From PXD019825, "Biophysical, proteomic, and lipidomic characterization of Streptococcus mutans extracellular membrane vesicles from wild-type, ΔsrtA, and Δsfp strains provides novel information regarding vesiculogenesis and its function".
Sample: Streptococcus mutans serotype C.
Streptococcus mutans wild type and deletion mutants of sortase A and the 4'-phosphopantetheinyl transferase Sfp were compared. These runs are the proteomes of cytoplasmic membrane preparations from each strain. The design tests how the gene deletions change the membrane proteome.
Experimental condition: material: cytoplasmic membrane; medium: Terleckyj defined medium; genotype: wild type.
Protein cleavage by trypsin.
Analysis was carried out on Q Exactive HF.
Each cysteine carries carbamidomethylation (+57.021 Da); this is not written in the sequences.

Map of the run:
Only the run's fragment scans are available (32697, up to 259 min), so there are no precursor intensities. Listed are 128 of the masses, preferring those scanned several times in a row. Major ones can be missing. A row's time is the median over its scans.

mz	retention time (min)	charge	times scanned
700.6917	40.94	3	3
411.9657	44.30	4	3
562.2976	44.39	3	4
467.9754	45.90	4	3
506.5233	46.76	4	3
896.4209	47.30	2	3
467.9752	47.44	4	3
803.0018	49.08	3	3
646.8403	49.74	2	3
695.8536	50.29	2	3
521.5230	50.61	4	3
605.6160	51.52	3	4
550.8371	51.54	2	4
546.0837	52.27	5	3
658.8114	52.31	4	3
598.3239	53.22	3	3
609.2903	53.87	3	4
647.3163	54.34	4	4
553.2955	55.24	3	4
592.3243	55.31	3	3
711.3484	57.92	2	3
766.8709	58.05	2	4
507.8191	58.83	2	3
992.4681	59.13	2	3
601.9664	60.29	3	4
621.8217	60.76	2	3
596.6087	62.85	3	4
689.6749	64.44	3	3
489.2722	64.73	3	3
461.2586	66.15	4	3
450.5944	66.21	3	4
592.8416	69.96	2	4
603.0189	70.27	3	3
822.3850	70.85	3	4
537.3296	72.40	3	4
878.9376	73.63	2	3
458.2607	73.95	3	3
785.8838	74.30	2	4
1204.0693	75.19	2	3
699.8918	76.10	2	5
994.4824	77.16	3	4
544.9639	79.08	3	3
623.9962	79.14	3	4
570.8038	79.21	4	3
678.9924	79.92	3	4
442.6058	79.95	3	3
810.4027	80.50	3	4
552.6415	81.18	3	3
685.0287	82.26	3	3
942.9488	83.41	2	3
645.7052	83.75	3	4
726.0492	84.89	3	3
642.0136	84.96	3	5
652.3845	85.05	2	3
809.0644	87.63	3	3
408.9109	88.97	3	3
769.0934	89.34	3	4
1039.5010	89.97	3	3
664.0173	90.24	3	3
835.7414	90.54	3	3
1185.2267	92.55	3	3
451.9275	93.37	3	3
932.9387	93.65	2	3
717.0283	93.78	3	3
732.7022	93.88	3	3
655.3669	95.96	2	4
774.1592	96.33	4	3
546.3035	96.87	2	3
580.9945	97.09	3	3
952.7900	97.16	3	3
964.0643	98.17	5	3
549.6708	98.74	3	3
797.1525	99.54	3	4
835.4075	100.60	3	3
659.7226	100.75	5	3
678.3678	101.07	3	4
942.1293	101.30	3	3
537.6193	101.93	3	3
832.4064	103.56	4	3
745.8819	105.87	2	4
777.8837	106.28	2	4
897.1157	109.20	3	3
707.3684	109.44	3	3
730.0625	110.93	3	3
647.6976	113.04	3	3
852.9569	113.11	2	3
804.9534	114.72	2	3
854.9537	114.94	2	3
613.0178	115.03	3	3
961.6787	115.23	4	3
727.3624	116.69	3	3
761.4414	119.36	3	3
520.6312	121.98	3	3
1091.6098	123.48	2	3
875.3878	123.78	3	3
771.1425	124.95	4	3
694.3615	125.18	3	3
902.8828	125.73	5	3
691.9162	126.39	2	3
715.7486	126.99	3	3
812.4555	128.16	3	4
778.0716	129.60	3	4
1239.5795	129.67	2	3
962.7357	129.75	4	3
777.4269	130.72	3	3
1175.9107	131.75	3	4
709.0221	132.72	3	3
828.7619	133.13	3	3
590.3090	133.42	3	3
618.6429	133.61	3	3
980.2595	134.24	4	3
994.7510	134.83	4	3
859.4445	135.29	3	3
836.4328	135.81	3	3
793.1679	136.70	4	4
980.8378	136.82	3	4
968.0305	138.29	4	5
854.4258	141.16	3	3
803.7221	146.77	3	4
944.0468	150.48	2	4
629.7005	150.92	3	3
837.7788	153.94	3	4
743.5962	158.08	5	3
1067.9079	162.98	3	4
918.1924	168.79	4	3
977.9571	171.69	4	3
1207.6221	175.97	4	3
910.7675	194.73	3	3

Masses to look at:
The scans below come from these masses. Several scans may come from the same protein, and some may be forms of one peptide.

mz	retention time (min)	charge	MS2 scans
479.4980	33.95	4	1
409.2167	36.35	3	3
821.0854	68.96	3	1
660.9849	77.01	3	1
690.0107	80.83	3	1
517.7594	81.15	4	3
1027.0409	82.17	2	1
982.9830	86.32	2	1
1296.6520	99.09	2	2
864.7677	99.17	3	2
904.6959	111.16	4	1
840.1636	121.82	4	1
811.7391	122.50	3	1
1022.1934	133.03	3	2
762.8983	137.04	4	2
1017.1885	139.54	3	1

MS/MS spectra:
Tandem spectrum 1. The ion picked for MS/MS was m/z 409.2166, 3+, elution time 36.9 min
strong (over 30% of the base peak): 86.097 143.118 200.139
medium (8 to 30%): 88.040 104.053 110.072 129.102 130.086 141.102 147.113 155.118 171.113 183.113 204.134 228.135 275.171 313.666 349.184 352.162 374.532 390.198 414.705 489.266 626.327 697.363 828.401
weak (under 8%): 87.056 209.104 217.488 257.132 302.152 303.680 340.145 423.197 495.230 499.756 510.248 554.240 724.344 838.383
Fragment assignments: y1 +K (147.11), y2 +G (204.13), y3 +A (275.17), y4 +D (390.20), y5 +V (489.27), y6 +H (626.33), y6(2+) (313.67), y7 +A (697.36), y7(2+) (349.18), y8 +M (828.40), y8(2+) (414.71), y10(2+) +GI (499.76), b2 +NI (228.14), y1-H2O (129.10), y1-NH3 (130.09), a1 (87.06), a2 (200.14), internal IG-CO (143.12), internal IG (171.11), internal AH (209.10), internal GIM (302.15), internal MAH (340.15), internal HVD (352.16), internal AHVD (423.20), L/I immonium (86.10), D immonium (88.04), M immonium (104.05), H immonium (110.07)
Likeliest peptide: NIGIMAHVDAGK (near certain)
Source protein: Elongation factor G (fusA, Q8DVV4)

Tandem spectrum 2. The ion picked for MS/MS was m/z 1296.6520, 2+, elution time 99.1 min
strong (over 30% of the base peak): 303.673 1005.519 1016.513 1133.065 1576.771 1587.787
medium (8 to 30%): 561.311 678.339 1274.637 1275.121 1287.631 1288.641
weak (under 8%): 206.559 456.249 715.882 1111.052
Fragment assignments: -
Likeliest peptide: no peptide assigned

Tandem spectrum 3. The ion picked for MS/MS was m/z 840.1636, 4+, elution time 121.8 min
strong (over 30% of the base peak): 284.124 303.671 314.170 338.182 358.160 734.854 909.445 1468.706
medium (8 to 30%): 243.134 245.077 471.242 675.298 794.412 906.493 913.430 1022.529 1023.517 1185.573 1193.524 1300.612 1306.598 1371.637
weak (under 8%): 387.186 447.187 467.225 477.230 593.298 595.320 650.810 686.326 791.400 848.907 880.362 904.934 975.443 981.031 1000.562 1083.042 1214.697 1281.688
Fragment assignments: y2 +YR (338.18), y3 +E (467.23), y4 +K (595.32), y6 +QA (794.41), y7 +D (909.45), y8 +L (1022.53), y9 +Y (1185.57), y9(2+) (593.30), y10 +D (1300.61), y10(2+) (650.81), y11 +A (1371.64), y11(2+) (686.33), y12 +P (1468.71), y12(2+) (734.85), y13(2+) +I (791.40), y14(2+) +D (848.91), y15(2+) +E (913.43), y18(2+) +ILI (1083.04), b3 +AEI (314.17), b4 +Y (477.23), b11 (1193.52), b12 +I (1306.60), y15-NH3(2+) (904.93), b6-NH3 (675.30), internal EI (243.13), internal ED (245.08), internal PAD (284.12), internal IED (358.16), internal DLGT (387.19), internal PADY (447.19), internal LIED (471.24)
Likeliest peptide: AEIYTNDLGTDILIEDIPADYLDQAKEYR (near certain)
Source protein: Elongation factor G (fusA, Q8DVV4)

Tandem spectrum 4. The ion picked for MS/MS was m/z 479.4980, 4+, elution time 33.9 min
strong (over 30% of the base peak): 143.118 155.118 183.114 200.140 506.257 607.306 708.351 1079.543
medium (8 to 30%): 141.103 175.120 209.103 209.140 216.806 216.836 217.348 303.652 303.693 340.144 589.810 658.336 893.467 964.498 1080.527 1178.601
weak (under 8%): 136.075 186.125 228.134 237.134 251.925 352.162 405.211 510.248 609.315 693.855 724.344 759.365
Compared with scan 1, this peptide measures about 689.33 Da heavier. The peaks in common include scan 1's b2. Shifted by that mass, divided by the ion's charge: that scan's y2 to 893.47 (y8 here), y3 to 964.50 (y9 here), y5 to 1178.60 (y11 here), y6(2+) to 658.34 (y12(2+) here), y7(2+) to 693.86 (y13(2+) here).
Fragment assignments: y1 +R (175.12), y3 +TE (405.21), y4 +T (506.26), y5 +T (607.31), y6 +T (708.35), y8 +GK (893.47), y9 +A (964.50), y11 +VD (1178.60), y11(2+) (589.81), y12(2+) +H (658.34), y13(2+) +A (693.86), y14(2+) +M (759.37), b2 +NI (228.13), b11 (1079.54), a2 (200.14), internal GK (186.13), internal AH (209.10), internal HV-CO (209.14), internal HV (237.13), internal MAH (340.14), internal HVD (352.16)
Likeliest peptide: NIGIMAHVDAGKTTTTER (near certain)
Source protein: Elongation factor G (fusA, Q8DVV4)

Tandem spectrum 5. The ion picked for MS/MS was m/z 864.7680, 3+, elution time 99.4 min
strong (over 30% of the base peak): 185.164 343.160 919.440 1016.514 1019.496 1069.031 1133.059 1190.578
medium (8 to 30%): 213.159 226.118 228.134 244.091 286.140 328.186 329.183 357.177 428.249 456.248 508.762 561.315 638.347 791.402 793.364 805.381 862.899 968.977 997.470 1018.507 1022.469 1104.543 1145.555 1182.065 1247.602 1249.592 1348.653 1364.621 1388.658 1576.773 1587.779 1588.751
Fragment assignments: y4 (561.32), y6 +TE (791.40), y8 +PQ (1016.51), y8(2+) (508.76), y9 +E (1145.56), y12 +SGV (1388.66), y14 +AQ (1587.78), y15(2+) +D[Cation:Na] (862.90), y16(2+) +L (919.44), y17(2+) +V (968.98), y18(2+) +T (1019.50), y19(2+) +V (1069.03), y20(2+) +A (1104.54), y21(2+) +G (1133.06), y22(2+) +D (1190.58), b2 +VL (213.16), b3 +D (328.19), b5 +GA (456.25), b14 (1348.65), b16 +VE (1576.77), y22-NH3(2+) (1182.07), b7-H2O (638.35), a2 (185.16), a5 (428.25), internal PQ (226.12), internal GAV (228.13), internal DGA (244.09), internal LDG (286.14), internal GAVT (329.18), internal DGAV (343.16), internal LDGA (357.18)
Likeliest peptide: VLDGAVTVLDAQSGVEPQTETVWR plus a sodium ion in place of a proton (+21.982 Da), site not determined (very likely)
Source protein: Elongation factor G (fusA, Q8DVV4)

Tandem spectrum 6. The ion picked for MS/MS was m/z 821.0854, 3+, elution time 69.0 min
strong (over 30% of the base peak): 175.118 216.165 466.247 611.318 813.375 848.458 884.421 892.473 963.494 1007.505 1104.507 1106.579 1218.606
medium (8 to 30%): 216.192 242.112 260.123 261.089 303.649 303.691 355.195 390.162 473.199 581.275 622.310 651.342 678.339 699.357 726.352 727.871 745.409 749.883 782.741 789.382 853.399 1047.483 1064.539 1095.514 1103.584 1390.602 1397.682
Fragment assignments: y1 +R (175.12), y6 (745.41), y7 +F (892.47), y8 +D (1007.51), y9 +V (1106.58), y12 +PGH (1397.68), y12(2+) (699.36), y13(2+) +T (749.88), y20(3+) (782.74), b5 (622.31), b7 +II (848.46), b8 +D (963.49), b9 +T (1064.54), b11 +PG (1218.61), b12(2+) +H (678.34), b13(2+) +V (727.87)
Likeliest peptide: DHRVNIIDTPGHVDFTIEVQR (very likely)
Source protein: Elongation factor G (fusA, Q8DVV4)

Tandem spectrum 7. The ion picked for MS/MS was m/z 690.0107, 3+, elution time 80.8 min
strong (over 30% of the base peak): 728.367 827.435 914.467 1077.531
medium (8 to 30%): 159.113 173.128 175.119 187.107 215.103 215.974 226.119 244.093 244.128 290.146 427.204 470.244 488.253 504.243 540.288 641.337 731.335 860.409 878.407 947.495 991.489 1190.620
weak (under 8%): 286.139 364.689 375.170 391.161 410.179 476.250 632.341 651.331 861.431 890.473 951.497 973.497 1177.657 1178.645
Fragment assignments: y1 +R (175.12), y2 +D (290.15), y3 +H (427.20), y4 +L (540.29), y5 +T (641.34), y6 +S (728.37), y6(2+) (364.69), y7 +V (827.44), y8 +S (914.47), y9 +Y (1077.53), y10 +L (1190.62), b3 +MDK (375.17), b4 +I (488.25), b7 +GAD (731.34), b8 +F (878.41), b9 +L (991.49), y3-NH3 (410.18), b4-H2O (470.24), internal SV-CO (159.11), internal SV (187.11), internal GAD (244.09), internal DK (244.13), internal GADF (391.16)
Likeliest peptide: MDKIGADFLYSVSTLHDR (near certain)
Source protein: Elongation factor G (fusA, Q8DVV4)

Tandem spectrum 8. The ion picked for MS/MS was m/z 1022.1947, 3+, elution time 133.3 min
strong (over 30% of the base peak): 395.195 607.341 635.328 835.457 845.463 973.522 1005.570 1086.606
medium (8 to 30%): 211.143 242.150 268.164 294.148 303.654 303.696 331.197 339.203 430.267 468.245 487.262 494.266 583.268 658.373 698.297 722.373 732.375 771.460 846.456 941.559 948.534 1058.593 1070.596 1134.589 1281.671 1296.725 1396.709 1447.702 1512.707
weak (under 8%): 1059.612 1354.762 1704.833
Fragment assignments: y2 +M[Oxidation]K (294.15), y3 +T (395.20), y4 +V (494.27), y5 +L (607.34), y6 +D (722.37), y7 +I (835.46), y8 +I (948.53), y9 +G (1005.57), y10 +E (1134.59), y11 +F (1281.67), y12 +D (1396.71), b2 +LQ (242.15), b6 (635.33), b7 +P (732.38), b8 +I (845.46), b9 +Q (973.52), b9(2+) (487.26), b10 +L (1086.61), b12 +PI (1296.73), y3-CH4SO (331.20), y4-CH4SO (430.27), y6-CH4SO (658.37), y7-CH4SO (771.46), y9-CH4SO (941.56), y16-CH4SO (1704.83), internal PI (211.14), internal PIG (268.16), internal PIQ (339.20), internal PIGAE (468.25), internal PIGAED (583.27)
Likeliest peptide: LQANAHPIQLPIGAEDDFEGIIDLVTM[Oxidation]K (near certain)
Source protein: Elongation factor G (fusA, Q8DVV4)

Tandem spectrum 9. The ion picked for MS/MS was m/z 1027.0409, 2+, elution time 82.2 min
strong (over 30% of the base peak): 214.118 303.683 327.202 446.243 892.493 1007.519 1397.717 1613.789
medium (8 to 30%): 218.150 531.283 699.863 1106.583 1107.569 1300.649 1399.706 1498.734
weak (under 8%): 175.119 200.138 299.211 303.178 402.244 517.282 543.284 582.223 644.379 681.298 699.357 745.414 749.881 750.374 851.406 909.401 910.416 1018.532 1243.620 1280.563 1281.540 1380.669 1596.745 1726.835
Compared with scan 6, this peptide measures about 408.17 Da lighter. Shared peaks include scan 6's y1, y6, y7, y8, y9, y12(2+) and y13(2+).
Fragment assignments: y1 +R (175.12), y2 +Q (303.18), y3 +V (402.24), y4 +E (531.28), y5 +I (644.38), y6 +T (745.41), y7 +F (892.49), y8 +D (1007.52), y9 +V (1106.58), y10 +H (1243.62), y11 +G (1300.65), y12 +P (1397.72), y12(2+) (699.36), y13(2+) +T (749.88), y14 +D (1613.79), b2 +VN (214.12), b3 +I (327.20), y12-NH3 (1380.67), y14-NH3 (1596.75), a3 (299.21), prec-NH3(2+) (1018.53), y12(2+) iso1 (699.86)
Likeliest peptide: VNIIDTPGHVDFTIEVQR (near certain)
Source protein: Elongation factor G (fusA, Q8DVV4)

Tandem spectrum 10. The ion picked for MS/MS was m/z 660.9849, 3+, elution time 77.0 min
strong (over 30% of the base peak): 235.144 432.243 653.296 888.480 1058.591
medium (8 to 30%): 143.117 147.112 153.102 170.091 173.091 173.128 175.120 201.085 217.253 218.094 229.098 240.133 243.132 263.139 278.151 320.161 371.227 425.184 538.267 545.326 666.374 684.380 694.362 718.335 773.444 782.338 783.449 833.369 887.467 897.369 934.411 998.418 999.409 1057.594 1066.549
Fragment assignments: y1 +K (147.11), y2 +M (278.15), y3 +M[Oxidation] (425.18), y4 +L (538.27), y5 +D (653.30), y6 +E (782.34), y7 +D (897.37), y8 +T (998.42), b3 +EKL (371.23), b6 +IEA (684.38), b7 +V (783.45), y6-CH4SO (718.34), y7-CH4SO (833.37), y8-CH4SO (934.41), b2-H2O (240.13), b6-H2O (666.37)
Likeliest peptide: EKLIEAVAETDEDLM[Oxidation]MK (likely); or EKLIEAVAETDEDLMM[Oxidation]K (long shot)
Source protein: Elongation factor G (fusA, Q8DVV4)
Apparently also in the isolation window: YVGLDGAVIGIDK (2+, m/z 660.36): b2 (263.14), b3 (320.16), y4 (432.24), y5 (545.33), b9 (888.48)

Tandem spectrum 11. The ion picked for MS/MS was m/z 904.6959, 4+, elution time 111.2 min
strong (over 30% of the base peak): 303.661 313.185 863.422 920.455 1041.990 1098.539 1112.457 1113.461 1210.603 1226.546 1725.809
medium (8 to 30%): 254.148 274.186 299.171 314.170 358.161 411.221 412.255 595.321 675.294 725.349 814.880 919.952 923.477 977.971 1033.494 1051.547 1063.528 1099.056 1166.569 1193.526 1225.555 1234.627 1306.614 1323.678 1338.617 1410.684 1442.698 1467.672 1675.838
Fragment assignments: y4 (595.32), y7 +AKE (923.48), y8 +Q (1051.55), y9 +D (1166.57), y11 +YL (1442.70), y13(2+) +AD (814.88), y14(2+) +P (863.42), y15(2+) +I (919.95), y17(2+) +ED (1041.99), y18(2+) +I (1098.54), b3 +AEI (314.17), b11 (1193.53), b12 +I (1306.61), y17-NH3(2+) (1033.49), b6-NH3 (675.29), b30-H2O(2+) (1725.81), internal IED (358.16), y15(2+) iso1 (920.46)
Likeliest peptide: AEIYTNDLGTDILIEDIPADYLDQAKEYREK picked at isotope +1 (likely); or AEIYTN[Deamidated]DLGTDILIEDIPADYLDQAKEYREK (long shot)
Source protein: Elongation factor G (fusA, Q8DVV4)

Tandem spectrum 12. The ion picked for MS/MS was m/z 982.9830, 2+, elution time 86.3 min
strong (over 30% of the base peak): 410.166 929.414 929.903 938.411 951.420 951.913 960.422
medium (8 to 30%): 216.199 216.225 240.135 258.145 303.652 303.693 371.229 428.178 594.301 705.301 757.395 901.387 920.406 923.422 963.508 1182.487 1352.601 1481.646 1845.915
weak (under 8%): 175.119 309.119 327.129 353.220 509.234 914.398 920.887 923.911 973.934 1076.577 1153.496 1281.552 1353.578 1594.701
Fragment assignments: y10 (1182.49), y11 +V (1281.55), y12 +A (1352.60), y13 +E (1481.65), b2 +EK (258.15), b3 +L (371.23), b2-H2O (240.14), b3-H2O (353.22)
Likeliest peptide: EKLIEAVAETDEDLMMK (very likely)
Source protein: Elongation factor G (fusA, Q8DVV4)

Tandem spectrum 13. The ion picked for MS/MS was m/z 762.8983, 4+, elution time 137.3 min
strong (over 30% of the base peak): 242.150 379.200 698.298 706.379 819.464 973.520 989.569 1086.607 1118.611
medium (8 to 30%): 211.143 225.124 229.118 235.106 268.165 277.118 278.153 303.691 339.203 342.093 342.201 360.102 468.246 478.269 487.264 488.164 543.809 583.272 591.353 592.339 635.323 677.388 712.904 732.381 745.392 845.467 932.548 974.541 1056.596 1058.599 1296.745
Compared with scan 8, this peptide measures about 16.00 Da lighter. Recurring here: that scan's b2, b6, b7, b8, b9, b9(2+), b10 and b12. Shifted by that mass: scan 8's y2 to 278.15, y3 to 379.20, y4 to 478.27, y5 to 591.35, y6 to 706.38.
Fragment assignments: y2 +MK (278.15), y3 +T (379.20), y4 +V (478.27), y5 +L (591.35), y6 +D (706.38), y7 +I (819.46), y8 +I (932.55), y9 +G (989.57), y10 +E (1118.61), b2 +LQ (242.15), b6 (635.32), b7 +P (732.38), b8 +I (845.47), b9 +Q (973.52), b9(2+) (487.26), b10 +L (1086.61), b10(2+) (543.81), b12 +PI (1296.75), b13(2+) +G (677.39), b14(2+) +A (712.90), b2-NH3 (225.12), internal PI (211.14), internal ID (229.12), internal PIG (268.17), internal FE (277.12), internal PIQ (339.20), internal EDD-H2O (342.09), internal IID (342.20), internal EDD (360.10), internal PIGAE (468.25), internal PIGAED (583.27)
Likeliest peptide: LQANAHPIQLPIGAEDDFEGIIDLVTMK (near certain)
Source protein: Elongation factor G (fusA, Q8DVV4)

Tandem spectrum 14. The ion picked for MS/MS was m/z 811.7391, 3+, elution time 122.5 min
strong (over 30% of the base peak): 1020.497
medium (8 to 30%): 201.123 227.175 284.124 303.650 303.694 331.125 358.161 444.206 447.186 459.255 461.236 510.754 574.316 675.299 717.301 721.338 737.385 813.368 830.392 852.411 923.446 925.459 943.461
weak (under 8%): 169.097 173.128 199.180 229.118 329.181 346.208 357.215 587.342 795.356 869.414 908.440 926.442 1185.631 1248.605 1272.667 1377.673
Fragment assignments: y3 +QAK (346.21), y4 +D (461.24), y5 +L (574.32), y6 +Y (737.39), y7 +D (852.41), y8 +A (923.45), y9 +P (1020.50), y9(2+) (510.75), y11 +DI (1248.61), y12 +E (1377.67), b3 +TND (331.13), b4 +L (444.21), b7 +GTD (717.30), b8 +I (830.39), b9 +L (943.46), y2-NH3 (201.12), y3-NH3 (329.18), b8-NH3 (813.37), b9-H2O (925.46), b9-NH3 (926.44), internal PA (169.10), internal IL-CO (199.18), internal IL (227.18), internal DL (229.12), internal PAD (284.12), internal IED (358.16), internal PADY (447.19), internal PADYLD (675.30)
Likeliest peptide: TNDLGTDILIEDIPADYLDQAK (near certain)
Source protein: Elongation factor G (fusA, Q8DVV4)

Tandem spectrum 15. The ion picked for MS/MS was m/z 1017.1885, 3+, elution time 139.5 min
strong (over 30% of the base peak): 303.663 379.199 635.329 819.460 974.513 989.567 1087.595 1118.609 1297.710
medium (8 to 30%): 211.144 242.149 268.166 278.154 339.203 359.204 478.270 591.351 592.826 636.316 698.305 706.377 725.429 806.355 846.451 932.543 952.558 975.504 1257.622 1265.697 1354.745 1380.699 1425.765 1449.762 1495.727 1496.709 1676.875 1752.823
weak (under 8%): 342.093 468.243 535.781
Relative to scan 13, the neutral mass is about 0.98 Da heavier. Recurring here: that scan's y3, y4, y5, y6, y7, y8, y9 and y10. Moved by the same mass: that scan's b6 to 636.32, b8 to 846.45, b9 to 974.51, b10 to 1087.60, b12 to 1297.71.
Fragment assignments: y2 +MK (278.15), y3 +T (379.20), y4 +V (478.27), y5 +L (591.35), y6 +D (706.38), y7 +I (819.46), y8 +I (932.54), y9 +G (989.57), y10 +E (1118.61), y11 +F (1265.70), y12 +D (1380.70), y13 +D (1495.73), y16 +GAE (1752.82), b2 +LQ (242.15), b6 (636.32), b8 +PI (846.45), b9 +Q (974.51), b10 +L (1087.60), b11(2+) +P (592.83), b12 +I (1297.71), b13 +G (1354.75), b14 +A (1425.77), b10-NH3(2+) (535.78), internal PI (211.14), internal PIG (268.17), internal PIQ (339.20), internal PIGAE (468.24)
Likeliest peptide: LQAN[Deamidated]AHPIQLPIGAEDDFEGIIDLVTMK (likely); or LQANAHPIQ[Deamidated]LPIGAEDDFEGIIDLVTMK (long shot)
Source protein: Elongation factor G (fusA, Q8DVV4)

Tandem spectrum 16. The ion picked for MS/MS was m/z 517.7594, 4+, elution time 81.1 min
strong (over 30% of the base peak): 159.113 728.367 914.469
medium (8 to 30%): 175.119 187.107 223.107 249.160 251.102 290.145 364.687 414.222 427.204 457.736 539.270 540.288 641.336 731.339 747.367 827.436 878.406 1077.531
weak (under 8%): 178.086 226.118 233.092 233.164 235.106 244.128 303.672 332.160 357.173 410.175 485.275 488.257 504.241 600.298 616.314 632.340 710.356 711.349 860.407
Same neutral mass as scan 7, in a different charge state and at about the same time. Recurring here: scan 7's y3, y4, y5, y6, y6(2+), y7, y8 and y9.
Fragment assignments: y1 +R (175.12), y2 +D (290.15), y3 +H (427.20), y4 +L (540.29), y5 +T (641.34), y6 +S (728.37), y6(2+) (364.69), y7 +V (827.44), y7(2+) (414.22), y8 +S (914.47), y8(2+) (457.74), y9 +Y (1077.53), y9(2+) (539.27), b4 (488.26), b6 +GA (616.31), b7 +D (731.34), b8 +F (878.41), y3-NH3 (410.18), y6-H2O (710.36), internal SV-CO (159.11), internal SV (187.11), internal YS-CO (223.11), internal YS-H2O (233.09), internal DK (244.13), internal YS (251.10)
Likeliest peptide: MDKIGADFLYSVSTLHDR (near certain)
Source protein: Elongation factor G (fusA, Q8DVV4)

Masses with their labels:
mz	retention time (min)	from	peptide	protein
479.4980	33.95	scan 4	NIGIMAHVDAGKTTTTER	fusA
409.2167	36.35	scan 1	NIGIMAHVDAGK	fusA
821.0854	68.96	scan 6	DHRVNIIDTPGHVDFTIEVQR	fusA
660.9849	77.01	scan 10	EKLIEAVAETDEDLM[Oxidation]MK (site uncertain)	fusA
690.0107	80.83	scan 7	MDKIGADFLYSVSTLHDR	fusA
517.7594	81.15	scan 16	MDKIGADFLYSVSTLHDR	fusA
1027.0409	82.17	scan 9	VNIIDTPGHVDFTIEVQR	fusA
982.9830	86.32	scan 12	EKLIEAVAETDEDLMMK	fusA
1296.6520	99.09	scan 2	unlabelled	-
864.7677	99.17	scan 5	VLDGAVTVLDAQSGVEPQTETVWR + a sodium ion in place of a proton (+21.982 Da) (site open)	fusA
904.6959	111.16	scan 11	AEIYTNDLGTDILIEDIPADYLDQAKEYREK picked at isotope +1 (uncertain)	fusA
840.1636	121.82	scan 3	AEIYTNDLGTDILIEDIPADYLDQAKEYR	fusA
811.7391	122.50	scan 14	TNDLGTDILIEDIPADYLDQAK	fusA
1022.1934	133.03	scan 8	LQANAHPIQLPIGAEDDFEGIIDLVTM[Oxidation]K	fusA
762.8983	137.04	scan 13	LQANAHPIQLPIGAEDDFEGIIDLVTMK	fusA
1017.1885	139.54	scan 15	LQAN[Deamidated]AHPIQLPIGAEDDFEGIIDLVTMK (site uncertain)	fusA

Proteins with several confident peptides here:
- Scans 1, 3, 4, 5, 6, 7, 8, 9, 10, 11, 12, 13, 14, 15 and 16: 11 peptides of Elongation factor G (fusA, Q8DVV4). These scans cover residues 12-29, 74-94, 98-121 and 137-228 of its 693 residues.